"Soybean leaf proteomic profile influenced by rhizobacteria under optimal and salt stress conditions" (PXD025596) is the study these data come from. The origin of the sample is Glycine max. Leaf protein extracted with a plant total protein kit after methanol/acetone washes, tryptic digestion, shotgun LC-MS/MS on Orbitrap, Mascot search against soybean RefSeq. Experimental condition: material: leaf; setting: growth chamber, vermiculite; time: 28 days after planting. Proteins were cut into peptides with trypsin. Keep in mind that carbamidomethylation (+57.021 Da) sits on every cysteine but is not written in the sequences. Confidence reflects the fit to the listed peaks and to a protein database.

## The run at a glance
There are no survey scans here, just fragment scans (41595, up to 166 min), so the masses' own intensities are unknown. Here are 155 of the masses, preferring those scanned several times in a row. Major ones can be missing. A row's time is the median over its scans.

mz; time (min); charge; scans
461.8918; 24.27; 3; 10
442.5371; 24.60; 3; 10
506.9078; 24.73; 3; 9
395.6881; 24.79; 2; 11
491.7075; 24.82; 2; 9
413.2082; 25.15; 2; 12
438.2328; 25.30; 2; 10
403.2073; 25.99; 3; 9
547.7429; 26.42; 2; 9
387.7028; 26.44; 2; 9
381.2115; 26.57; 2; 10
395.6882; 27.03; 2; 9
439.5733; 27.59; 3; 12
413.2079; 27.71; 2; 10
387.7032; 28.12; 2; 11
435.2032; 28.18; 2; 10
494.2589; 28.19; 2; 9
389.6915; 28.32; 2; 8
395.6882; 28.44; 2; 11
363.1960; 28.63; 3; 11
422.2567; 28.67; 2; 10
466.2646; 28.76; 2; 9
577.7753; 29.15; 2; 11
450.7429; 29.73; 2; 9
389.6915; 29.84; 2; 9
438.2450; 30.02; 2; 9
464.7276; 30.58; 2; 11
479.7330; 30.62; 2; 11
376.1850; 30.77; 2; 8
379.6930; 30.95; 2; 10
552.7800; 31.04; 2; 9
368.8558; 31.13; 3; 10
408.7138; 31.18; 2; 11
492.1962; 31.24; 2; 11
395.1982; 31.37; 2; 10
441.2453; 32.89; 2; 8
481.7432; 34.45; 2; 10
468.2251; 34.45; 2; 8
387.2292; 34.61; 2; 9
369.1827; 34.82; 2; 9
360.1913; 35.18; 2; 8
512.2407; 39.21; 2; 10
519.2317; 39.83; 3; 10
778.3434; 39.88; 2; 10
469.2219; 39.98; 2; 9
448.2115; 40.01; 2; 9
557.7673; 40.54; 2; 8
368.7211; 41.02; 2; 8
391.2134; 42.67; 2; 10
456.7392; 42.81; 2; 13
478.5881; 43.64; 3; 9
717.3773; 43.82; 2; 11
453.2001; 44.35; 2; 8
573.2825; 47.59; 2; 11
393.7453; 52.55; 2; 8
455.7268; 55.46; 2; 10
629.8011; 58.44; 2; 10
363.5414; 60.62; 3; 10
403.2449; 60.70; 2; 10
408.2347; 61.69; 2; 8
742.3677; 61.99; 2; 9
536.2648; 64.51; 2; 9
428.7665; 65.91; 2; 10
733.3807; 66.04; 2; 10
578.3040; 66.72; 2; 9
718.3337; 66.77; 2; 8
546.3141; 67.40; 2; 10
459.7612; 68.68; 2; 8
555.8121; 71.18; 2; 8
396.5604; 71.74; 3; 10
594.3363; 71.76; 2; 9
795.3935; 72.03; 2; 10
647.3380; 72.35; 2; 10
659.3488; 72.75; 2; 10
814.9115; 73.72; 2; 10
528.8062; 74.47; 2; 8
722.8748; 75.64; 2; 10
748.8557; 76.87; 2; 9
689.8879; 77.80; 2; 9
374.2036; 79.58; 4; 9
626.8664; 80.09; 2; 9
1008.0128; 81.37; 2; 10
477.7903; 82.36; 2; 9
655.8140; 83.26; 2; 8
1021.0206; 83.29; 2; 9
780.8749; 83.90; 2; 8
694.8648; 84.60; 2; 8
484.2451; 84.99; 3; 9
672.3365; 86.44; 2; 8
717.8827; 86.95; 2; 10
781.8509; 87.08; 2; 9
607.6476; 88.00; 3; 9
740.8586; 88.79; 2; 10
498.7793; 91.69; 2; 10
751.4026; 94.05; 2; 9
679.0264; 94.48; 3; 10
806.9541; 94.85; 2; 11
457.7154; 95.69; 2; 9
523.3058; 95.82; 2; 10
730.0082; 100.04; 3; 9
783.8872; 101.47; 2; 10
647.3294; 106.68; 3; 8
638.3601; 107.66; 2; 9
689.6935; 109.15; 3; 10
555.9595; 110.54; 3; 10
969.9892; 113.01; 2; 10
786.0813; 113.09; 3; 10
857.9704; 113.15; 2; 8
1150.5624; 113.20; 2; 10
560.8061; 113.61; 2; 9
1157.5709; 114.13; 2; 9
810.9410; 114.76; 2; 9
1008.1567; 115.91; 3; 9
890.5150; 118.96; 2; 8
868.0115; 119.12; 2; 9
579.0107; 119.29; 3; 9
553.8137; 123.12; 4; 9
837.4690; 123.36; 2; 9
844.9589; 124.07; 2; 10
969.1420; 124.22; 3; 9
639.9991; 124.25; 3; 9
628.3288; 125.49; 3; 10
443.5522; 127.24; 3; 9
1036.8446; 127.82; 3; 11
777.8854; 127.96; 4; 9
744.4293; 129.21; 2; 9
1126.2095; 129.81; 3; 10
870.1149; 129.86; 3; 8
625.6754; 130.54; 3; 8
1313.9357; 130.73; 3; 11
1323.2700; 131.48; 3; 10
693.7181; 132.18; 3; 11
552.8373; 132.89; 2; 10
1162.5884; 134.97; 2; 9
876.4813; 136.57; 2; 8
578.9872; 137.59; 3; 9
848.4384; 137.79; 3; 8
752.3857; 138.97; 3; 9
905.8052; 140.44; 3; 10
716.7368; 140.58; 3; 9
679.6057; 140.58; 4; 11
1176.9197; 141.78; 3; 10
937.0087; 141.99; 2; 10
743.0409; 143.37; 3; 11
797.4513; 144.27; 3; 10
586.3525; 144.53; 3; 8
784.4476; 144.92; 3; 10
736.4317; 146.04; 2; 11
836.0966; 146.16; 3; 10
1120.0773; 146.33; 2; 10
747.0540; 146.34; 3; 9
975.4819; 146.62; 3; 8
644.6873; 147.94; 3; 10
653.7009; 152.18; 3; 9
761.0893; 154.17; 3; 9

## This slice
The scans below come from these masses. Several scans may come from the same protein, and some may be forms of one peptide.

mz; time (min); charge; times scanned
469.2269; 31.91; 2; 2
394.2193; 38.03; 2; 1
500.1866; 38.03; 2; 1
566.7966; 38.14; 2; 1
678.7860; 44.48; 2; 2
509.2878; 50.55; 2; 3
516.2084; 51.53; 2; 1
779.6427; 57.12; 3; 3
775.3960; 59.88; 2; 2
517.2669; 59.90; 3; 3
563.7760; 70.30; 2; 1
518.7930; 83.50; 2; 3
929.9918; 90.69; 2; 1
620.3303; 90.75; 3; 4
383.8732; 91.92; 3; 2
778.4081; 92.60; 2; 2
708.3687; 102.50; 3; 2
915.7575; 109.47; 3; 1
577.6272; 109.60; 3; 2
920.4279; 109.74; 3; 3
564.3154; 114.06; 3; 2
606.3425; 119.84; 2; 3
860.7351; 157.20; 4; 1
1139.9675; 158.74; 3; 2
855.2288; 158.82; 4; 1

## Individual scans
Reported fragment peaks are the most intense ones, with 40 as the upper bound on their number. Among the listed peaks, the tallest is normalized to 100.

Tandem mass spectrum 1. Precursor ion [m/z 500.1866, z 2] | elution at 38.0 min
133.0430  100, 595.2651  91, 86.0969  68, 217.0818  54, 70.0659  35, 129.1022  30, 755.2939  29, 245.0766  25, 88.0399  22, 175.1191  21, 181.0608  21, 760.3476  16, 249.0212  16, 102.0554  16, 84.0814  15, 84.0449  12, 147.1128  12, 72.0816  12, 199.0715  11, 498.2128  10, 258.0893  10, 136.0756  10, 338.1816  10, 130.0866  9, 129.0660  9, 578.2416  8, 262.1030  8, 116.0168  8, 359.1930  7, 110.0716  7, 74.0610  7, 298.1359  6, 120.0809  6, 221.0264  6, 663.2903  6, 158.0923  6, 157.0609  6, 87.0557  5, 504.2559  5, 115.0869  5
What each peak is: imm(P) = 70.07, imm(E-18) = 84.04, a1 = 88.04, imm(E) = 102.06, imm(C(cam)) = 133.04, imm(Y) = 136.08, y1-17 = 158.09, y1 = 175.12, a2 = 217.08, b2 = 245.08, internal CP = 258.09, y4^2+ = 298.14, y2 = 338.18, y3 = 498.21, y4-17 = 578.24, y4 = 595.27, y5 = 755.29
Proposed peptide: DECPCYR (confident)
Protein: Gibberellin-regulated protein 9 (GASA9, C6SY10)

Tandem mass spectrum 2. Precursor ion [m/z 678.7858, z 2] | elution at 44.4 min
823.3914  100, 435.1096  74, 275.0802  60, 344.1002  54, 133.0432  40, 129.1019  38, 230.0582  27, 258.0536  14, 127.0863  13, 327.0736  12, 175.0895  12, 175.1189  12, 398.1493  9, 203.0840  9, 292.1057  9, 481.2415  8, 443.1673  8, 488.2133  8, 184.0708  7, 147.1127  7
What each peak is: y1-18 = 129.10, a1 = 133.04, y1 = 147.11, b2-17 = 258.05, b2 = 275.08, b3 = 435.11, y4 = 481.24, y8 = 823.39
Proposed peptide: CNCVPSGTYGNK (fairly confident)
Protein: Gibberellin-regulated protein 9 (GASA9, C6SY10)

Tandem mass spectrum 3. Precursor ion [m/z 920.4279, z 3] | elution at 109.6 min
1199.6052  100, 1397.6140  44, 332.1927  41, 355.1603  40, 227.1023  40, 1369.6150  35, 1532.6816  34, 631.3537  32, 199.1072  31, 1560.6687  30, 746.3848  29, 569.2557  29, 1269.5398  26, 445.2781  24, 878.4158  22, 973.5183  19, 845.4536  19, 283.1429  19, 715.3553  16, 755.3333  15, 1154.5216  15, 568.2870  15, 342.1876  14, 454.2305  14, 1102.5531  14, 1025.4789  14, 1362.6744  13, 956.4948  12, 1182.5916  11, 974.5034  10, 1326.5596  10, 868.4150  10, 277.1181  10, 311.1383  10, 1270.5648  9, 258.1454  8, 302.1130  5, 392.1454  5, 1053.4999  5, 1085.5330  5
What each peak is: internal PE-28 = 199.11, internal PE = 227.10, y2-17 = 258.15, internal EF = 277.12, internal FY-28 = 283.14, internal DW = 302.11, internal FY = 311.14, y3 = 332.19, b3 = 342.19, internal PEQ = 355.16, internal FED = 392.15, y4 = 445.28, internal PEQV = 454.23, b5 = 568.29, b9-17^2+ = 569.26, y5 = 631.35, b6 = 715.36, y6 = 746.38, internal PEQVDW = 755.33, y7 = 845.45, b7 = 878.42, y8-17 = 956.49, y8 = 973.52, b8 = 1025.48, y9-17 = 1085.53, y9 = 1102.55, b9 = 1154.52, y10-17 = 1182.59, y10 = 1199.61, b10 = 1269.54, b11 = 1326.56, y11 = 1362.67, a12 = 1369.62, b12 = 1397.61, a13 = 1532.68, b13 = 1560.67
Proposed peptide: GQRPEFYFEDGAYPEQVDWIGQK (confident)
Protein: NAD(P)-binding domain-containing protein (LOC100794855, C6THR8)

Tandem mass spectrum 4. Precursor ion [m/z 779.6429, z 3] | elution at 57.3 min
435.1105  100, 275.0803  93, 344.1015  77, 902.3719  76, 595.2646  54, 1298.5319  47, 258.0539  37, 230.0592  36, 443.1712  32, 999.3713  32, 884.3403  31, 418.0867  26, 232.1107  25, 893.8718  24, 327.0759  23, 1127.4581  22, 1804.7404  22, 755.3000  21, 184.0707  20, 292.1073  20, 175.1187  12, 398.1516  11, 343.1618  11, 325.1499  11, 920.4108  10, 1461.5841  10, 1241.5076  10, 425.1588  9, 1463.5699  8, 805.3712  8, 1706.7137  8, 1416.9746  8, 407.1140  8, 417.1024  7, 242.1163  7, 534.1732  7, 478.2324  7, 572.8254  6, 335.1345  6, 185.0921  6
Relative to scan 2, the neutral mass is about 980.35 Da heavier. The peaks in common include scan 2's b2 and b3. Moved by the same mass: scan 2's y1 to 1127.46 (y8 here), y4 to 1461.58 (y11 here).
What each peak is: y1 = 175.12, internal PS = 185.09, b2-17 = 258.05, b2 = 275.08, internal YGN = 335.13, internal PSGT = 343.16, a3 = 407.11, b3-18 = 417.10, b3-17 = 418.09, b3 = 435.11, b4 = 534.17, y4 = 595.26, y5 = 755.30, y6 = 884.34, y15-17^2+ = 893.87, y15^2+ = 902.37, y7 = 999.37, y8 = 1127.46, y9 = 1241.51, y10 = 1298.53, y11 = 1461.58
Proposed peptide: CNCVPSGTYGNKDECPCYR (confident)
Protein: Gibberellin-regulated protein 9 (GASA9, C6SY10)

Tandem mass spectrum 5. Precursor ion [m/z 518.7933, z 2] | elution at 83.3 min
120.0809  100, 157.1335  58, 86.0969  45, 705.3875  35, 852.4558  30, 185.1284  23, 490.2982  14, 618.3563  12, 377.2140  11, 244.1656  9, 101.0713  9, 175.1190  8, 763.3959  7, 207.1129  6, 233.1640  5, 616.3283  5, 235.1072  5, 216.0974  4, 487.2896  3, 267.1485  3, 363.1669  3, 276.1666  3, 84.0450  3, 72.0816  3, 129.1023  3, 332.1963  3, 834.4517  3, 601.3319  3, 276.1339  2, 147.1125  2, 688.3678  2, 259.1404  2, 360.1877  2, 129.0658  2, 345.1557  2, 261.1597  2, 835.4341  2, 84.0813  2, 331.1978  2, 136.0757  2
What each peak is: imm(Q-17) = 84.05, imm(L/I) = 86.10, imm(Q) = 101.07, imm(F) = 120.08, a2 = 157.13, y1 = 175.12, b2 = 185.13, internal FS-28 = 207.11, internal SQ = 216.10, internal LF-28 = 233.16, internal FS = 235.11, y2-17 = 259.14, internal LF = 261.16, y2 = 276.17, b3 = 332.20, internal FSQ-18 = 345.16, y3-17 = 360.19, internal FSQ = 363.17, y3 = 377.21, y4 = 490.30, y5-17 = 601.33, y5 = 618.36, y6-17 = 688.37, y6 = 705.39, y7-18 = 834.45, y7-17 = 835.43, y7 = 852.46
Proposed peptide: ALFSQITTR (confident)
Protein: NAD(P)-binding domain-containing protein (LOC100794855, C6THR8)

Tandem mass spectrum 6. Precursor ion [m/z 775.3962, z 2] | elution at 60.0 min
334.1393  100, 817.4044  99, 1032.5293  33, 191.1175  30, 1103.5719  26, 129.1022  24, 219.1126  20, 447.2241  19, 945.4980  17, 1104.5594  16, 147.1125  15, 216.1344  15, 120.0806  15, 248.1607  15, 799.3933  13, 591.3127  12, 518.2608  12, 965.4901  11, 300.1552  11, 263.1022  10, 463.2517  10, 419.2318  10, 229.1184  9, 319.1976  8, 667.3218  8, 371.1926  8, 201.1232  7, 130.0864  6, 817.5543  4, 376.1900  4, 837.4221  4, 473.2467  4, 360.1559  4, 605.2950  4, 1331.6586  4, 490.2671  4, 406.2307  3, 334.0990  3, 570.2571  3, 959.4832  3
What each peak is: imm(F) = 120.08, y1-18 = 129.10, y1-17 = 130.09, y1 = 147.11, a2 = 191.12, internal DL-28 = 201.12, internal SK = 216.13, b2 = 219.11, internal DL = 229.12, y2 = 248.16, internal FD = 263.10, internal DLA = 300.16, y3 = 319.20, b3 = 334.14, y4 = 406.23, a4 = 419.23, b4 = 447.22, y5 = 463.25, a5 = 490.27, b5 = 518.26, y7 = 591.31, b6 = 605.30, y9-18 = 799.39, y9 = 817.40, y10 = 945.50, b9 = 959.48, y11 = 1032.53, y12 = 1103.57
Proposed peptide: AFDLASKPEGAGSATK (confident)
Protein: NAD(P)-binding domain-containing protein (LOC100794855, C6THR8)

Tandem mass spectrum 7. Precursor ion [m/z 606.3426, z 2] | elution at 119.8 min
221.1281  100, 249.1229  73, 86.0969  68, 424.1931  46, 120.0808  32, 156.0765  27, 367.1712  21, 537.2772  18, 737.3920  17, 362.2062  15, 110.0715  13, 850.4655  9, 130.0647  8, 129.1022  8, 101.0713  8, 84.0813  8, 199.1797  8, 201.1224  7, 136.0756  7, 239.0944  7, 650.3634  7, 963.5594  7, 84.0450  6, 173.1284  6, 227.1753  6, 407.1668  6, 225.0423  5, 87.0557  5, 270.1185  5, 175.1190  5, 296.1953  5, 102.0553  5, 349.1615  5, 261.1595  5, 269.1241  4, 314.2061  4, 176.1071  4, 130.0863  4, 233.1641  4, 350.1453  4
What each peak is: imm(L/I) = 86.10, imm(N) = 87.06, imm(H) = 110.07, imm(F) = 120.08, y1 = 156.08, internal LS-28 = 173.13, internal LL-28 = 199.18, internal LS = 201.12, a2 = 221.13, internal LL = 227.18, internal FL-28 = 233.16, b2 = 249.12, internal FL = 261.16, internal GPN = 269.12, y2 = 270.12, internal LLS-18 = 296.20, internal LLS = 314.21, y3-18 = 349.16, y3-17 = 350.15, b3 = 362.21, y3 = 367.17, y4-17 = 407.17, y4 = 424.19, y5 = 537.28, y6 = 650.36, y7 = 737.39, y9 = 963.56
Proposed peptide: TFLLSLLGPNH (confident)
Protein: Annexin (LOC100820062, C6THM2)

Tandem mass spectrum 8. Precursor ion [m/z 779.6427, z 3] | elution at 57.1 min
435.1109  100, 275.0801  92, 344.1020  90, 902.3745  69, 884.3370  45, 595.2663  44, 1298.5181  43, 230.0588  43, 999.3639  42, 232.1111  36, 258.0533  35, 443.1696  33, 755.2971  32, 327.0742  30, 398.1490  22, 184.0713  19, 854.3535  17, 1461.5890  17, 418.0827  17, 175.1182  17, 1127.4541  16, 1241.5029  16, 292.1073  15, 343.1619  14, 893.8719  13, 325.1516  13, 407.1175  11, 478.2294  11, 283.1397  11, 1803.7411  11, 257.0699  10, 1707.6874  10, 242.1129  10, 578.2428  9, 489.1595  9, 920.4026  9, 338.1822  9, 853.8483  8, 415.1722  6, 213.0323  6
Same precursor as scan 4 and at about the same time. Recurring here: that scan's y5, y6, y7, y8, y9, y10, y11 and y15^2+.
What each peak is: y1 = 175.12, internal PSG = 242.11, b2-18 = 257.07, b2-17 = 258.05, b2 = 275.08, y2 = 338.18, internal PSGT = 343.16, a3 = 407.12, b3-17 = 418.08, b3 = 435.11, y4-17 = 578.24, y4 = 595.27, y5 = 755.30, y14^2+ = 853.85, y6 = 884.34, y15^2+ = 902.37, y7 = 999.36, y8 = 1127.45, y9 = 1241.50, y10 = 1298.52, y11 = 1461.59, y15 = 1803.74
Proposed peptide: CNCVPSGTYGNKDECPCYR (confident)
Protein: Gibberellin-regulated protein 9 (GASA9, C6SY10)

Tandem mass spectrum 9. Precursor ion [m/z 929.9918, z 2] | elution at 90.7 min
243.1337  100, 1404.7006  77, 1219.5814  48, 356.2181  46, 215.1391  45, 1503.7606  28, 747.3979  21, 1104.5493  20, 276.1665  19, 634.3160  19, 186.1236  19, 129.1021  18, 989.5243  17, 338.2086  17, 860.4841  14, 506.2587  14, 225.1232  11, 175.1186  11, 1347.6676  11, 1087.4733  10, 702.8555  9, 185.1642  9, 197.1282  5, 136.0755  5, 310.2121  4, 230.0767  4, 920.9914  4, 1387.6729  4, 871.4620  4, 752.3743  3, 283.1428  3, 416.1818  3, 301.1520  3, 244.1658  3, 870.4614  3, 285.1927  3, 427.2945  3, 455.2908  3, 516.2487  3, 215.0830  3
What each peak is: y1 = 175.12, internal GK = 186.12, a2 = 215.14, b2-18 = 225.12, b2 = 243.13, y2 = 276.17, internal VGK = 285.19, internal GKD = 301.15, b3-18 = 338.21, b3 = 356.22, a4 = 427.29, b4 = 455.29, y4 = 506.26, y5 = 634.32, y12^2+ = 702.86, y6 = 747.40, y13^2+ = 752.37, y7 = 860.48, b8 = 870.46, prec-18^2+ = 920.99, y8 = 989.52, y9 = 1104.55, y10 = 1219.58, y11 = 1347.67, y12-17 = 1387.67, y12 = 1404.70, y13 = 1503.76
Proposed peptide: ELLVGKDDELLQTETR (confident)
Protein: NAD(P)-binding domain-containing protein (LOC100794855, C6THR8)

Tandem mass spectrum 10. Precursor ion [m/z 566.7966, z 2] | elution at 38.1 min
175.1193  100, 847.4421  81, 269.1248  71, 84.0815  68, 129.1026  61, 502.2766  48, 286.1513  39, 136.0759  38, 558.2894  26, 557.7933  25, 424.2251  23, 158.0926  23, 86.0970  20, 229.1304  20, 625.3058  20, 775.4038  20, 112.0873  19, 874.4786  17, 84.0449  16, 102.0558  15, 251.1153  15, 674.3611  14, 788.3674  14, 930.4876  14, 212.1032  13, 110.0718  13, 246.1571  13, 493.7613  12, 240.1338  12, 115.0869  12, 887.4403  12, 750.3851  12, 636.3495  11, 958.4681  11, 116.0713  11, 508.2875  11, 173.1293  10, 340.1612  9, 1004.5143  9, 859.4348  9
What each peak is: imm(E-18) = 84.04, a1 = 102.06, imm(R-17) = 112.09, imm(Y) = 136.08, y1-17 = 158.09, y1 = 175.12, internal PN = 212.10, y2-17 = 229.13, y2 = 246.16, b2-17 = 269.12, b2 = 286.15, internal PNQ = 340.16, y7^2+ = 424.23, y8-17^2+ = 493.76, y8^2+ = 502.28, y4 = 508.29, prec-18^2+ = 557.79, prec-17^2+ = 558.29, b5 = 625.31, y5 = 636.35, y6 = 750.39, b6 = 788.37, y7 = 847.44, b7 = 887.44, b8 = 958.47
Proposed peptide: ERPNQYVAR (confident)
Protein: NAD(P)-binding domain-containing protein (LOC100794855, C6THR8)

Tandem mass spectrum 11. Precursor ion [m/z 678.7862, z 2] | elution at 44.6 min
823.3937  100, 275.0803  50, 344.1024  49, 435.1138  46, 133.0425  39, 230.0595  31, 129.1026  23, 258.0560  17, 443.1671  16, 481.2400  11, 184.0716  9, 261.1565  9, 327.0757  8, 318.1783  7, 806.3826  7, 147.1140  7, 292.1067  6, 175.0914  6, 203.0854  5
The same precursor as scan 2 and at about the same time. Recurring here: that scan's b2, b3, y1, y4 and y8.
What each peak is: y1-18 = 129.10, a1 = 133.04, y1 = 147.11, b2-17 = 258.06, y2 = 261.16, b2 = 275.08, y3 = 318.18, b3 = 435.11, y4 = 481.24, y8-17 = 806.38, y8 = 823.39
Proposed peptide: CNCVPSGTYGNK (confident)
Protein: Gibberellin-regulated protein 9 (GASA9, C6SY10)

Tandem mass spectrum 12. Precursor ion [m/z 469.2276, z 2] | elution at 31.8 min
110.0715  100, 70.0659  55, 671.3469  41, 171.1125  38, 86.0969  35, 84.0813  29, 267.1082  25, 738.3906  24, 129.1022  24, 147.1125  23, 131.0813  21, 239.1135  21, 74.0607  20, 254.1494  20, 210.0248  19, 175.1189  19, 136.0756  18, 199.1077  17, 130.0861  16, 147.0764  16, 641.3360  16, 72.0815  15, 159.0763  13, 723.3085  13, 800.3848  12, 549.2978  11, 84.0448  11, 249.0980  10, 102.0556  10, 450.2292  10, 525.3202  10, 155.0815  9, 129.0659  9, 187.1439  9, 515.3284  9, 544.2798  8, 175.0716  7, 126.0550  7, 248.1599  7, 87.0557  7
What each peak is: imm(P) = 70.07, imm(V) = 72.08, imm(E-18) = 84.04, imm(N) = 87.06, imm(E) = 102.06, imm(H) = 110.07, y1 = 175.12, a2 = 239.11, b2-18 = 249.10, b2 = 267.11, y6 = 671.35, y7 = 800.38
Proposed peptide: HEGPEVNR (fairly confident)
Protein: Annexin (LOC100820062, C6THM2)

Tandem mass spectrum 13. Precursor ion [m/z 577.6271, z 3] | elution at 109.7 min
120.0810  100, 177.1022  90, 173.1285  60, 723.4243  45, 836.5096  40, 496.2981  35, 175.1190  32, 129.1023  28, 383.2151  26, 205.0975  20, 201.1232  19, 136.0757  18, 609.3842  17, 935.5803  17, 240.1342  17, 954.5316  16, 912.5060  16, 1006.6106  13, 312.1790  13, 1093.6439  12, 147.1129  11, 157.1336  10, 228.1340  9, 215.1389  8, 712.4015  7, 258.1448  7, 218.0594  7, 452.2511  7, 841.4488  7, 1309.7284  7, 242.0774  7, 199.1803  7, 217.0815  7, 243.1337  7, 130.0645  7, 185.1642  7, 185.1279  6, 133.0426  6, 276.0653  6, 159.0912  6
What each peak is: imm(F) = 120.08, imm(C(cam)) = 133.04, internal LA-28 = 157.13, y1 = 175.12, a2 = 177.10, internal LA = 185.13, b2 = 205.10, internal DT = 217.08, internal GC = 218.06, internal IN = 228.13, internal SAV-18 = 240.13, internal SAV = 258.14, internal CD = 276.07, y2 = 312.18, y3 = 383.22, y4 = 496.30, y5 = 609.38, y6 = 723.42, y7 = 836.51, y8 = 935.58, y9 = 1006.61, y10 = 1093.64, y12 = 1309.73
Proposed peptide: GFGCDTSAVINILAHR (confident)
Protein: Annexin (LOC100820062, C6THM2)

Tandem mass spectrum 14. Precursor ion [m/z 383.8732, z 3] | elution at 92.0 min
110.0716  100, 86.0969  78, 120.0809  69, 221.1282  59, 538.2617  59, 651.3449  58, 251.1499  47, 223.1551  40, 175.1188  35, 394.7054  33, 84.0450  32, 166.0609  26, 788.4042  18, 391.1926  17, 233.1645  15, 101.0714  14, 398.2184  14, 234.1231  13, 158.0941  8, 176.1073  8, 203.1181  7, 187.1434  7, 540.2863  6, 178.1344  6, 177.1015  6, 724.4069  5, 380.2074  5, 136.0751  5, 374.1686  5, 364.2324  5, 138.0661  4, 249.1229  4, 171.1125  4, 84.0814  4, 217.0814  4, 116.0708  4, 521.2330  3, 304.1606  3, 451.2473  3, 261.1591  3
What each peak is: imm(E-18) = 84.05, imm(L/I) = 86.10, imm(H) = 110.07, imm(F) = 120.08, y1-17 = 158.09, y1 = 175.12, internal SE = 217.08, a2 = 221.13, internal IH-28 = 223.16, internal FI-28 = 233.16, b2 = 249.12, internal IH = 251.15, internal FI = 261.16, y2 = 304.16, internal IHI = 364.23, y3-17 = 374.17, y3 = 391.19, y6^2+ = 394.71, internal FIH = 398.22, y7^2+ = 451.25, y4-17 = 521.23, y4 = 538.26, y5 = 651.34, y6 = 788.40
Proposed peptide: TFIHIFSER (confident)
Protein: Annexin (LOC100820062, C6THM2)

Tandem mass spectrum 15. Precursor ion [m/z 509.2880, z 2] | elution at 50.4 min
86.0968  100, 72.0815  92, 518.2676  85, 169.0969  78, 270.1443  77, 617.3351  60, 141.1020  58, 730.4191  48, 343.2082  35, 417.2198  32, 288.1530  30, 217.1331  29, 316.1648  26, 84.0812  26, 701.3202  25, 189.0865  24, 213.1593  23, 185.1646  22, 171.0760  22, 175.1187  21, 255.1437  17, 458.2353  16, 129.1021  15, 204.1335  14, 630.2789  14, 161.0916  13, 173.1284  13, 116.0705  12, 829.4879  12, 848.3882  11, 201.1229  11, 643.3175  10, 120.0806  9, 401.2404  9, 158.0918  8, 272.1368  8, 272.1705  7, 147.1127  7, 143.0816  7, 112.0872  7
What each peak is: imm(V) = 72.08, imm(L/I) = 86.10, imm(R-17) = 112.09, y1-17 = 158.09, a2 = 161.09, b2-18 = 171.08, internal TV-28 = 173.13, y1 = 175.12, internal VL-28 = 185.16, b2 = 189.09, internal TV = 201.12, internal VL = 213.16, b3-18 = 270.14, y3-17 = 272.14, b3 = 288.15, b4 = 401.24, y5 = 417.22, y6 = 518.27, y7 = 617.34, y8 = 730.42, y9 = 829.49
Proposed peptide: STVLVTGAGGR (confident)
Protein: NAD(P)-binding domain-containing protein (LOC100794855, C6THR8)

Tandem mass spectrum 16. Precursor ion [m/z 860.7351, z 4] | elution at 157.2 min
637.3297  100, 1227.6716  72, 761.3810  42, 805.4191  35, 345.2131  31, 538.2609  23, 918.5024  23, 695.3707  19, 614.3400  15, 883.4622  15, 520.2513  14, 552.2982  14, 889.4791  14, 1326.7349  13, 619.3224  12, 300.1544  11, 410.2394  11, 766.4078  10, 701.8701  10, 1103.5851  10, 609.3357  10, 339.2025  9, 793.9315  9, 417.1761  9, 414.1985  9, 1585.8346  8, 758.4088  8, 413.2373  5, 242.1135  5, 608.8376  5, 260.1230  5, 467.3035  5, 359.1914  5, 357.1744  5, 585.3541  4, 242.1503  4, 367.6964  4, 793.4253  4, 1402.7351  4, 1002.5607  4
What each peak is: internal TSA-18 = 242.11, internal IQ = 242.15, internal TSA = 260.12, internal IDA = 300.15, internal PQI = 339.20, y3 = 345.21, internal GIDA = 357.17, internal TSAV = 359.19, b7^2+ = 367.70, internal PAIQ = 410.24, internal IDAL = 413.24, internal QGID = 414.20, internal PGFD = 417.18, b5-18 = 520.25, b5 = 538.26, b11^2+ = 552.30, b12^2+ = 608.84, a6 = 609.34, y11^2+ = 614.34, b6-18 = 619.32, b6 = 637.33, b14^2+ = 701.87, b15^2+ = 758.41, y7 = 761.38, y15^2+ = 793.43, b8 = 805.42, y8 = 889.48, b9 = 918.50, y9 = 1002.56, b11 = 1103.59, y11 = 1227.67, y12 = 1326.73, b14 = 1402.74
Proposed peptide: HAESIVPAIQGIDALIILTSAVPQIKPGFDPTK (confident)
Protein: a variant or close relative of NAD(P)-binding domain-containing protein (LOC100794855, C6THR8)

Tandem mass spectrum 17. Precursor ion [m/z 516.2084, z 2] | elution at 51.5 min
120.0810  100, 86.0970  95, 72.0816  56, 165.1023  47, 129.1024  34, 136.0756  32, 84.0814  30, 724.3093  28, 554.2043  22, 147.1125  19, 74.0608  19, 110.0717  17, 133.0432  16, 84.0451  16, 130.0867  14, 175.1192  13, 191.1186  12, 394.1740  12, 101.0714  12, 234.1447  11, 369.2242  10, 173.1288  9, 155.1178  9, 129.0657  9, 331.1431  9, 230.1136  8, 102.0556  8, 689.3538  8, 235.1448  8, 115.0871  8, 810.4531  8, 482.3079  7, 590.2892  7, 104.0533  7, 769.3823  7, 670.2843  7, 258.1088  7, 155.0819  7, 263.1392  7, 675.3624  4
What each peak is: imm(K-17) = 84.08, imm(L/I) = 86.10, imm(F) = 120.08, y1-18 = 129.10, y1-17 = 130.09, imm(C(cam)) = 133.04, y1 = 147.11, y2 = 234.14, internal CGI = 331.14, y3 = 394.17, y4 = 554.20, y6 = 724.31
Proposed peptide: FCGICCSK (confident)
Protein: a variant or close relative of Gibberellin-regulated protein 9 (GASA9, C6SY10)

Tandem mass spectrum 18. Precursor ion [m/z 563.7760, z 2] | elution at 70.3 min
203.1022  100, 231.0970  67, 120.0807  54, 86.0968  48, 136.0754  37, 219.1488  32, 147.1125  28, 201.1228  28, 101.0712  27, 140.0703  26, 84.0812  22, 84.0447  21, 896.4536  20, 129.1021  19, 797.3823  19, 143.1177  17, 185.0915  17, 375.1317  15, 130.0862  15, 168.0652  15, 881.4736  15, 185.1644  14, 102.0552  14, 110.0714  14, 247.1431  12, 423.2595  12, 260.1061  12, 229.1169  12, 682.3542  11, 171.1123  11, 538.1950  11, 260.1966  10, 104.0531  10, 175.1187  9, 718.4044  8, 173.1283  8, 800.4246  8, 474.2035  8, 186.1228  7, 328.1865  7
What each peak is: imm(E-18) = 84.04, imm(K-17) = 84.08, imm(L/I) = 86.10, imm(Q) = 101.07, imm(E) = 102.06, imm(M) = 104.05, y1-18 = 129.10, y1-17 = 130.09, imm(Y) = 136.08, y1 = 147.11, internal EV-28 = 201.12, a2 = 203.10, internal EV = 229.12, b2 = 231.10, internal MQ = 260.11, y2 = 260.20, internal DMQ = 375.13, y3 = 423.26, internal VDMQ = 474.20, internal DMQY = 538.20, y5 = 682.35, y6 = 797.38, y7 = 896.45
Proposed peptide: TEVDMQYIK (confident)
Protein: Annexin (LOC100820062, C6THM2)

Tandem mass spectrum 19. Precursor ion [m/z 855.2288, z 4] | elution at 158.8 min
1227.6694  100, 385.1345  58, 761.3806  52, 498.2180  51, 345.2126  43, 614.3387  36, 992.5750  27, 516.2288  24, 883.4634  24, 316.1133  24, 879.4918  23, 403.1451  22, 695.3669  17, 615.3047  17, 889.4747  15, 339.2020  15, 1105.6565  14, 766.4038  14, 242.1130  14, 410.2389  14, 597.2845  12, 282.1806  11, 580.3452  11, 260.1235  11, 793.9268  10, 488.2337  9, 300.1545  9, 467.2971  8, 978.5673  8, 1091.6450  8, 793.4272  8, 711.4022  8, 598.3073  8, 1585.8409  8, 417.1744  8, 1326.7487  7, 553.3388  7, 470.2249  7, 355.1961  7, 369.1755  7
What each peak is: internal TSA-18 = 242.11, internal TSA = 260.12, internal PAI = 282.18, internal IDA = 300.15, b3 = 316.11, internal PQI = 339.20, y3 = 345.21, internal SAVP = 355.20, b4-18 = 385.13, b4 = 403.15, internal PAIQ = 410.24, internal PGFD = 417.17, internal PQIK = 467.30, a5 = 488.23, b5-18 = 498.22, b5 = 516.23, internal PAIQGI = 580.35, b6-18 = 597.28, y11^2+ = 614.34, y7 = 761.38, y15^2+ = 793.43, y15^2+ iso1 = 793.93, y8 = 889.47, y11 = 1227.67, y12 = 1326.75, y15 = 1585.84
Proposed peptide: DAESIVPAIQGIDALIILTSAVPQIKPGFDPTK (fairly confident)
Protein: NAD(P)-binding domain-containing protein (LOC100794855, C6THR8)

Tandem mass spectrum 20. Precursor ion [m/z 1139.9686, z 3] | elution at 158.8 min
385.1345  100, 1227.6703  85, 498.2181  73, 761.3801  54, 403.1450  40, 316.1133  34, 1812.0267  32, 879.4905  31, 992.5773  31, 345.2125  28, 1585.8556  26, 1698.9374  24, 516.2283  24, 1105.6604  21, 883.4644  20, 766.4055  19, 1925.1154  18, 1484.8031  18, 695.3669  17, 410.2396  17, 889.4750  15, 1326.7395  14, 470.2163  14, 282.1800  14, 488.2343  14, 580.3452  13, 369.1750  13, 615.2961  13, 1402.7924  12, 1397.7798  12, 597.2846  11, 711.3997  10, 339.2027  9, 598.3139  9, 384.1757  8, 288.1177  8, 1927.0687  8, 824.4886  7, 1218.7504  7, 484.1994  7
The same neutral mass as scan 19, at another charge and at about the same time. Recurring here: that scan's b4, b5, y3, y7, y8, y11, y12 and y15.
What each peak is: internal PAI = 282.18, a3 = 288.12, b3 = 316.11, internal PQI = 339.20, y3 = 345.21, b4-18 = 385.13, b4 = 403.15, internal PAIQ = 410.24, a5 = 488.23, b5-18 = 498.22, b5 = 516.23, internal PAIQGI = 580.35, b6-18 = 597.28, b6 = 615.30, y7 = 761.38, y8 = 889.48, y11 = 1227.67, y12 = 1326.74, y13 = 1397.78, y14 = 1484.80, y15 = 1585.86, y16 = 1698.94, y17 = 1812.03, y18 = 1925.12
Proposed peptide: DAESIVPAIQGIDALIILTSAVPQIKPGFDPTK (fairly confident)
Protein: NAD(P)-binding domain-containing protein (LOC100794855, C6THR8)

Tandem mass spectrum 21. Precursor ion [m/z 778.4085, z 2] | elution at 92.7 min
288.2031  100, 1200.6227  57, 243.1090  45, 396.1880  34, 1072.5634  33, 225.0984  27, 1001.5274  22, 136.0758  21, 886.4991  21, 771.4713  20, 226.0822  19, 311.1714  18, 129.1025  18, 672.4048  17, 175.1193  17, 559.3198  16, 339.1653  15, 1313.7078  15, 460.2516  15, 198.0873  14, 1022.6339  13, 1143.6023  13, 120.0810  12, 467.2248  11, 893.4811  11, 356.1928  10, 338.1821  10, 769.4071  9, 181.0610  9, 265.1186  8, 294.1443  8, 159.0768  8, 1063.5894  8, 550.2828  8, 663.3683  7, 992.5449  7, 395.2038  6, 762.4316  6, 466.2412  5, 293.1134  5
What each peak is: y1 = 175.12, b2-18 = 225.10, b2-17 = 226.08, b2 = 243.11, y2 = 288.20, b3-18 = 338.18, b3-17 = 339.17, b3 = 356.19, b4-18 = 395.20, b4-17 = 396.19, y4 = 460.25, b5-18 = 466.24, b5-17 = 467.22, y5 = 559.32, y6 = 672.40, prec-18^2+ = 769.41, y7 = 771.47, y8 = 886.50, y9 = 1001.53, y10 = 1072.56, y11 = 1143.60, y12 = 1200.62, y13 = 1313.71
Proposed peptide: QNIGAADDVIVGDIR (confident)
Protein: NAD(P)-binding domain-containing protein (LOC100794855, C6THR8)
Likely co-fragmented peptide: YEDNFDSTSNVAVMVTATDKK/3 at m/z 779.03, with b2 = 293.11, y6 = 663.37, y7 = 762.43, y8 = 893.48, y9 = 992.54, y10 = 1063.59

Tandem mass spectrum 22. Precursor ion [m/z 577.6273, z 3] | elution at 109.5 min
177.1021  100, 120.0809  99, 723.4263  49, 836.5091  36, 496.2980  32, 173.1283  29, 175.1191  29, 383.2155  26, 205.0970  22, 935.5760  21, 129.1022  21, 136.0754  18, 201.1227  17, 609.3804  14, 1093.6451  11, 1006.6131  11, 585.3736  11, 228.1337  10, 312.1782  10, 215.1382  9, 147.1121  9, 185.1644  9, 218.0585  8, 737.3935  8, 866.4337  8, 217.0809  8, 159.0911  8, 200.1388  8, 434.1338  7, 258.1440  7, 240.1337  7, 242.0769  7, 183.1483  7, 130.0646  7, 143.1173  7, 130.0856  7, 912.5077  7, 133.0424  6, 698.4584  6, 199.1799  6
Same precursor as scan 13 and at about the same time. Shared peaks include scan 13's y3, y4, y5, y6, y7, y8, y9 and y10.
What each peak is: imm(F) = 120.08, imm(C(cam)) = 133.04, y1 = 175.12, a2 = 177.10, internal IN-28 = 200.14, b2 = 205.10, internal DT = 217.08, internal GC = 218.06, internal IN = 228.13, internal SAV-18 = 240.13, internal SAV = 258.14, y2 = 312.18, y3 = 383.22, internal GCDT = 434.13, y4 = 496.30, y5 = 609.38, y6 = 723.43, y7 = 836.51, y8 = 935.58, y9 = 1006.61, y10 = 1093.65
Proposed peptide: GFGCDTSAVINILAHR (confident)
Protein: Annexin (LOC100820062, C6THM2)

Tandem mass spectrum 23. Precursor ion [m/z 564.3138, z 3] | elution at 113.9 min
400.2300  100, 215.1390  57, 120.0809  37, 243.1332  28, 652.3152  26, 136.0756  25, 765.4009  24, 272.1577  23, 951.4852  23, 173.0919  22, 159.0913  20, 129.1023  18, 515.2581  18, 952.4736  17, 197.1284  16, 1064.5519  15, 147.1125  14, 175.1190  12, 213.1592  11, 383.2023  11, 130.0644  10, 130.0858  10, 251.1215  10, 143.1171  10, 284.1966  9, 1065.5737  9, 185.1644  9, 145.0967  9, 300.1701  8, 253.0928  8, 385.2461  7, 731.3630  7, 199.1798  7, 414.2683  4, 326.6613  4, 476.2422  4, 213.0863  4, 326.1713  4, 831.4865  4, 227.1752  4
What each peak is: internal TA-28 = 145.10, imm(W) = 159.09, internal TA = 173.09, y1 = 175.12, internal VL-28 = 185.16, internal LL-28 = 199.18, internal DP = 213.09, internal VL = 213.16, a2 = 215.14, internal LL = 227.18, b2 = 243.13, internal HD = 253.09, internal TAV = 272.16, internal AVL = 284.20, internal LW = 300.17, b3-18 = 326.17, y6^2+ = 326.66, y7^2+ = 383.20, internal TAVL = 385.25, y4 = 400.23, y8^2+ = 476.24, y5 = 515.26, y6 = 652.32, y7 = 765.40, y8 = 951.49, y9 = 1064.55
Proposed peptide: LETAVLLWLHDPAGR (confident)
Protein: Annexin (LOC100820062, C6THM2)

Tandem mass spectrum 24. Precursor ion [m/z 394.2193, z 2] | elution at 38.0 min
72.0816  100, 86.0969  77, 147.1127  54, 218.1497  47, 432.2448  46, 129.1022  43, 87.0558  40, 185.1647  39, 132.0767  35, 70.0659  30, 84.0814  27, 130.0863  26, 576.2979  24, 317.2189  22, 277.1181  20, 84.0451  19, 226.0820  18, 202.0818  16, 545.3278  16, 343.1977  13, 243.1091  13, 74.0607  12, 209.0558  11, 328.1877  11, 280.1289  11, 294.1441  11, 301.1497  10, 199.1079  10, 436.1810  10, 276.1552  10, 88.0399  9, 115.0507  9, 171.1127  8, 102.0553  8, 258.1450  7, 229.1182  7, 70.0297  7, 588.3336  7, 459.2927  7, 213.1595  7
What each peak is: imm(V) = 72.08, imm(Q-17) = 84.05, imm(K-17) = 84.08, imm(L/I) = 86.10, a1 = 87.06, imm(D) = 88.04, y1-18 = 129.10, y1-17 = 130.09, y1 = 147.11, internal VA = 171.11, y2 = 218.15, b2-17 = 226.08, internal ID = 229.12, b2 = 243.11, y3 = 317.22, internal IDV = 328.19, y4 = 432.24, y5 = 545.33
Proposed peptide: NQIDVAK (confident)
Protein: NAD(P)-binding domain-containing protein (LOC100794855, C6THR8)

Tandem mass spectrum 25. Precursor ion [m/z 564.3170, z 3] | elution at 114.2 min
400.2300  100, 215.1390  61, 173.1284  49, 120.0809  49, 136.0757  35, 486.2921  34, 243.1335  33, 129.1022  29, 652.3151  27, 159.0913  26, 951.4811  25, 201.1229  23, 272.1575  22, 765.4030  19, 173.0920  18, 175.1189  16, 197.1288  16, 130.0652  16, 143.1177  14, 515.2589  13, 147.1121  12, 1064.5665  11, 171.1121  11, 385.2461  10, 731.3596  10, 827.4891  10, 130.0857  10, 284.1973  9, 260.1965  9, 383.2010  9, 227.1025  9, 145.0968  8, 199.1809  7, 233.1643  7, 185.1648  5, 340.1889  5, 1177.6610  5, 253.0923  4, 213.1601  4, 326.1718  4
The same precursor as scan 23 and at about the same time. Recurring here: scan 23's y1, y4, y5, y6, y7, y7^2+, y8 and y9.
What each peak is: internal AV-28 = 143.12, internal TA-28 = 145.10, imm(W) = 159.09, internal AV = 171.11, internal TA = 173.09, y1 = 175.12, internal VL-28 = 185.16, internal VL = 213.16, a2 = 215.14, b2 = 243.13, internal HD = 253.09, internal AVL = 284.20, b3-18 = 326.17, y7^2+ = 383.20, internal TAVL = 385.25, y4 = 400.23, y5 = 515.26, y6 = 652.32, y7 = 765.40, y8 = 951.48, y9 = 1064.57, y10 = 1177.66
Proposed peptide: LETAVLLWLHDPAGR (fairly confident)
Protein: Annexin (LOC100820062, C6THM2)

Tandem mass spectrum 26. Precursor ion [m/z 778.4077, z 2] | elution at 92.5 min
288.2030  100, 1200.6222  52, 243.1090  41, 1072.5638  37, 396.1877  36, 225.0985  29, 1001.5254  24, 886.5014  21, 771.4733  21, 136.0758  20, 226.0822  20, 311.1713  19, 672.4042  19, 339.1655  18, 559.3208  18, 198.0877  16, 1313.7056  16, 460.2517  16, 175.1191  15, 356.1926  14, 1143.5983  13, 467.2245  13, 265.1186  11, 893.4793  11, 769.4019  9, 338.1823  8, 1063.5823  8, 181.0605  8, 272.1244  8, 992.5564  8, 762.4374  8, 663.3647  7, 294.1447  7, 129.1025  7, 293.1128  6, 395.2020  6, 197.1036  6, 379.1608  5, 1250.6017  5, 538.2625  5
Same precursor as scan 21 and at about the same time. Shared peaks include that scan's y6, y7, y8, y9, y10, y11, y12 and y13.
What each peak is: y1 = 175.12, b2-18 = 225.10, b2-17 = 226.08, b2 = 243.11, internal VGD = 272.12, y2 = 288.20, b3-18 = 338.18, b3-17 = 339.17, b3 = 356.19, b4-18 = 395.20, b4-17 = 396.19, y4 = 460.25, b5-17 = 467.22, b6-17 = 538.26, y5 = 559.32, y6 = 672.40, prec-18^2+ = 769.40, y7 = 771.47, y8 = 886.50, y9 = 1001.53, y10 = 1072.56, y11 = 1143.60, y12 = 1200.62, b13-18 = 1250.60, y13 = 1313.71
Proposed peptide: QNIGAADDVIVGDIR (confident)
Protein: NAD(P)-binding domain-containing protein (LOC100794855, C6THR8)
Likely co-fragmented peptide: YEDNFDSTSNVAVMVTATDKK/3 at m/z 779.03, with b2 = 293.11, y6 = 663.36, y7 = 762.44, y8 = 893.48, y10 = 1063.58

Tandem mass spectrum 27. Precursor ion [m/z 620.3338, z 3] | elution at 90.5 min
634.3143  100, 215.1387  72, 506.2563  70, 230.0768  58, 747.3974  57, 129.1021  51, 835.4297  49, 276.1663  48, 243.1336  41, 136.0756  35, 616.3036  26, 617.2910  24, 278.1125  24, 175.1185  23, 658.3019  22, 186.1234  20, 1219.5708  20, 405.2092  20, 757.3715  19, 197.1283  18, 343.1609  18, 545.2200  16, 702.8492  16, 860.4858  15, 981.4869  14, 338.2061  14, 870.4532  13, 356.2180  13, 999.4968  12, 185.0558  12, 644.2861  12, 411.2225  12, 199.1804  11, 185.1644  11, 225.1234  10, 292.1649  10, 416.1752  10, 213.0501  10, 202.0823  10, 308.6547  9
The same neutral mass as scan 9, at another charge and at about the same time. Recurring here: scan 9's y1, y2, y4, y5, y6, y7, y10 and y12^2+.
What each peak is: y1 = 175.12, internal GK = 186.12, a2 = 215.14, b2-18 = 225.12, b2 = 243.13, y2 = 276.17, y5-18^2+ = 308.65, b3-18 = 338.21, b3 = 356.22, y3 = 405.21, internal GKDD = 416.18, y4 = 506.26, y5-18 = 616.30, y5-17 = 617.29, y5 = 634.31, y12^2+ = 702.85, y6 = 747.40, y7 = 860.49, b8 = 870.45, b9-18 = 981.49, b9 = 999.50, y10 = 1219.57
Proposed peptide: ELLVGKDDELLQTETR (fairly confident)
Protein: NAD(P)-binding domain-containing protein (LOC100794855, C6THR8)

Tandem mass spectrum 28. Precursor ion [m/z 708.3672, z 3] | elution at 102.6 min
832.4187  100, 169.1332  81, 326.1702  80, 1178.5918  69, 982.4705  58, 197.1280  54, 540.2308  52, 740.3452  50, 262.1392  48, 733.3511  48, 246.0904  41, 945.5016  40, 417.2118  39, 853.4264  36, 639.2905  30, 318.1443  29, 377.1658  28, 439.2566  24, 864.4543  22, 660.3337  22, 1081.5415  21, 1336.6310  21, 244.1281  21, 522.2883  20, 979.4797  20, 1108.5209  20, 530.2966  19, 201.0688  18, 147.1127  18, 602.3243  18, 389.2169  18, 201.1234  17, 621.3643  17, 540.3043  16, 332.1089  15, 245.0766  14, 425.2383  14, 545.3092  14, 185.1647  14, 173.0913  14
What each peak is: y1 = 147.11, internal PV-28 = 169.13, b2 = 173.09, internal PV = 197.13, internal TV = 201.12, y2-18 = 244.13, y2 = 262.14, internal PGY = 318.14, internal PVE = 326.17, y3 = 377.17, internal PGYV = 417.21, internal IPVE = 439.26, internal PGYVI = 530.30, y4 = 540.23, internal PVEIT = 540.30, b7 = 733.35, y6 = 740.35, b8 = 832.42, y7 = 853.43, b9 = 945.50, y8 = 982.47, y9 = 1081.54, y10 = 1178.59
Proposed peptide: TADKPGYVIPVEITVYDDK (confident)
Protein: Large ribosomal subunit protein uL11c (GLYMA_01G201000, I1J9L7)

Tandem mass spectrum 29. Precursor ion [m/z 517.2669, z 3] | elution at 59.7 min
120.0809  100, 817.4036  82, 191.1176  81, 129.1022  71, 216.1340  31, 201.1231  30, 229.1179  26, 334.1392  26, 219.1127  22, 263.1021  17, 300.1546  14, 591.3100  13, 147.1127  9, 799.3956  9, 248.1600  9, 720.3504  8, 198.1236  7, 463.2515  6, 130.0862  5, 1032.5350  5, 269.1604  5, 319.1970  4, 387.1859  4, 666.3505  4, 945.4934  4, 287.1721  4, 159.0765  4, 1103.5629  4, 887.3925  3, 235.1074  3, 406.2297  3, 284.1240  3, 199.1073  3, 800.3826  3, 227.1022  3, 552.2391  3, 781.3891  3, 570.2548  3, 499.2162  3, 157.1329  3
The same neutral mass as scan 6, at another charge and at about the same time. Recurring here: that scan's y3, y4, y5, y7, y9, y10, y11 and y12.
What each peak is: imm(F) = 120.08, y1-18 = 129.10, y1-17 = 130.09, y1 = 147.11, internal AS = 159.08, a2 = 191.12, internal SK-18 = 198.12, internal PE-28 = 199.11, internal DL-28 = 201.12, internal SK = 216.13, b2 = 219.11, internal PE = 227.10, internal DL = 229.12, internal FD-28 = 235.11, y2 = 248.16, internal FD = 263.10, internal ASK-18 = 269.16, internal PEG = 284.12, internal ASK = 287.17, internal DLA = 300.15, y3 = 319.20, b3 = 334.14, internal DLAS = 387.19, y4 = 406.23, y5 = 463.25, internal PEGAGS = 499.22, y7 = 591.31, y8 = 720.35, y9-18 = 799.40, y9-17 = 800.38, y9 = 817.40, y10 = 945.49, y11 = 1032.54, y12 = 1103.56
Proposed peptide: AFDLASKPEGAGSATK (confident)
Protein: NAD(P)-binding domain-containing protein (LOC100794855, C6THR8)

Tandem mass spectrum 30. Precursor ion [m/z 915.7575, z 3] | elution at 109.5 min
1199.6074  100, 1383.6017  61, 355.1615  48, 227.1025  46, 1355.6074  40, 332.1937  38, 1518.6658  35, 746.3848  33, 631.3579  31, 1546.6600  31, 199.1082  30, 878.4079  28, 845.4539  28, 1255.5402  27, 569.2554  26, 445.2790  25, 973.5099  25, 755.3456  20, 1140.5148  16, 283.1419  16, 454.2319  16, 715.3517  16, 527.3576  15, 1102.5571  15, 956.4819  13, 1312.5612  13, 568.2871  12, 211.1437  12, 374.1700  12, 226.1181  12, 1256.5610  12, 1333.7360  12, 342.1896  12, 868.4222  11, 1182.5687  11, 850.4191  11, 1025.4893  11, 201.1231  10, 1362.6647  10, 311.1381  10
What each peak is: internal PE-28 = 199.11, internal PE = 227.10, internal FY = 311.14, y3 = 332.19, b3 = 342.19, internal PEQ = 355.16, internal PEF = 374.17, y4 = 445.28, internal PEQV = 454.23, b5 = 568.29, internal PEQVD = 569.26, y5 = 631.36, b6 = 715.35, y6 = 746.38, y7 = 845.45, y8-17 = 956.48, y8 = 973.51, b8 = 1025.49, y9 = 1102.56, b9 = 1140.51, y10 = 1199.61, b10 = 1255.54, b11 = 1312.56, a12 = 1355.61, y11 = 1362.66, b12 = 1383.60, a13 = 1518.67, b13 = 1546.66
Proposed peptide: GQRPEFYFDDGAYPEQVDWIGQK (confident)
Protein: a variant or close relative of NAD(P)-binding domain-containing protein (LOC100794855, C6THR8)

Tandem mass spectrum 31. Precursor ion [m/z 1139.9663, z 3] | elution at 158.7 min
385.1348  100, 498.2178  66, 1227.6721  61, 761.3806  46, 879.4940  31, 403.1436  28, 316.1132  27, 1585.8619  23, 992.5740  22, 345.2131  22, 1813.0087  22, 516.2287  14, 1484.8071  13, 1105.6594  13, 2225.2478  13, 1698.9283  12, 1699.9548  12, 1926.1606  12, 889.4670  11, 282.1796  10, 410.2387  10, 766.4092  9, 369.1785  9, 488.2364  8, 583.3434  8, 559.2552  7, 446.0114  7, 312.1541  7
Same precursor as scan 20 and at about the same time. The peaks in common include scan 20's b5, y3, y7, y8, y11, y14, y15 and y16.
What each peak is: internal PAI = 282.18, b3 = 316.11, y3 = 345.21, b4-18 = 385.13, b4 = 403.14, internal PAIQ = 410.24, a5 = 488.24, b5-18 = 498.22, b5 = 516.23, y7 = 761.38, y8 = 889.47, y11 = 1227.67, y14 = 1484.81, y15 = 1585.86, y16 = 1698.93
Proposed peptide: DAESIVPAIQGIDALIILTSAVPQIKPGFDPTK (fairly confident)
Protein: NAD(P)-binding domain-containing protein (LOC100794855, C6THR8)

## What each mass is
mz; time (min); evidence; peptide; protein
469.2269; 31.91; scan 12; HEGPEVNR; Annexin (C6THM2)
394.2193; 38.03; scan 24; NQIDVAK; NAD(P)-binding domain-containing protein (C6THR8)
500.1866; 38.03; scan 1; DECPCYR; GASA9
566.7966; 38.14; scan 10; ERPNQYVAR; NAD(P)-binding domain-containing protein (C6THR8)
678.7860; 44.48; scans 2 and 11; CNCVPSGTYGNK; GASA9
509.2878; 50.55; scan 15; STVLVTGAGGR; NAD(P)-binding domain-containing protein (C6THR8)
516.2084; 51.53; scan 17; FCGICCSK; a variant or close relative of GASA9
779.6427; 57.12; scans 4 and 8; CNCVPSGTYGNKDECPCYR; GASA9
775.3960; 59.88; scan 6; AFDLASKPEGAGSATK; NAD(P)-binding domain-containing protein (C6THR8)
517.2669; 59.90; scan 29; AFDLASKPEGAGSATK; NAD(P)-binding domain-containing protein (C6THR8)
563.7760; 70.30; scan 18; TEVDMQYIK; Annexin (C6THM2)
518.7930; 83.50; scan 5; ALFSQITTR; NAD(P)-binding domain-containing protein (C6THR8)
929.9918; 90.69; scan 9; ELLVGKDDELLQTETR; NAD(P)-binding domain-containing protein (C6THR8)
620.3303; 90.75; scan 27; ELLVGKDDELLQTETR; NAD(P)-binding domain-containing protein (C6THR8)
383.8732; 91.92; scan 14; TFIHIFSER; Annexin (C6THM2)
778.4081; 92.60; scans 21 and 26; QNIGAADDVIVGDIR; NAD(P)-binding domain-containing protein (C6THR8)
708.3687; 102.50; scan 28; TADKPGYVIPVEITVYDDK; Large ribosomal subunit protein uL11c (I1J9L7)
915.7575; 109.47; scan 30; GQRPEFYFDDGAYPEQVDWIGQK; a variant or close relative of NAD(P)-binding domain-containing protein (C6THR8)
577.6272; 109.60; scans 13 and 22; GFGCDTSAVINILAHR; Annexin (C6THM2)
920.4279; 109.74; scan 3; GQRPEFYFEDGAYPEQVDWIGQK; NAD(P)-binding domain-containing protein (C6THR8)
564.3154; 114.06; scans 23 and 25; LETAVLLWLHDPAGR; Annexin (C6THM2)
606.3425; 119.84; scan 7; TFLLSLLGPNH; Annexin (C6THM2)
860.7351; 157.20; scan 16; HAESIVPAIQGIDALIILTSAVPQIKPGFDPTK; a variant or close relative of NAD(P)-binding domain-containing protein (C6THR8)
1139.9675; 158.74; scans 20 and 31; DAESIVPAIQGIDALIILTSAVPQIKPGFDPTK; NAD(P)-binding domain-containing protein (C6THR8)
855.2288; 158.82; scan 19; DAESIVPAIQGIDALIILTSAVPQIKPGFDPTK; NAD(P)-binding domain-containing protein (C6THR8)

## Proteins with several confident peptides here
- Scans 1, 2, 4, 8, 11 and 17: 4 peptides of Gibberellin-regulated protein 9 (GASA9, C6SY10) or of its close relatives.
- Scans 3, 5, 6, 9, 10, 15, 16, 19, 20, 21, 24, 26, 27, 29, 30 and 31: 11 peptides of NAD(P)-binding domain-containing protein (LOC100794855, C6THR8) or of its close relatives.
- Scans 7, 12, 13, 14, 18, 22, 23 and 25: 6 peptides of Annexin (LOC100820062, C6THM2). These scans cover residues 26-41, 73-87, 159-166, 190-198, 274-282 and 307-317 of its 317 residues.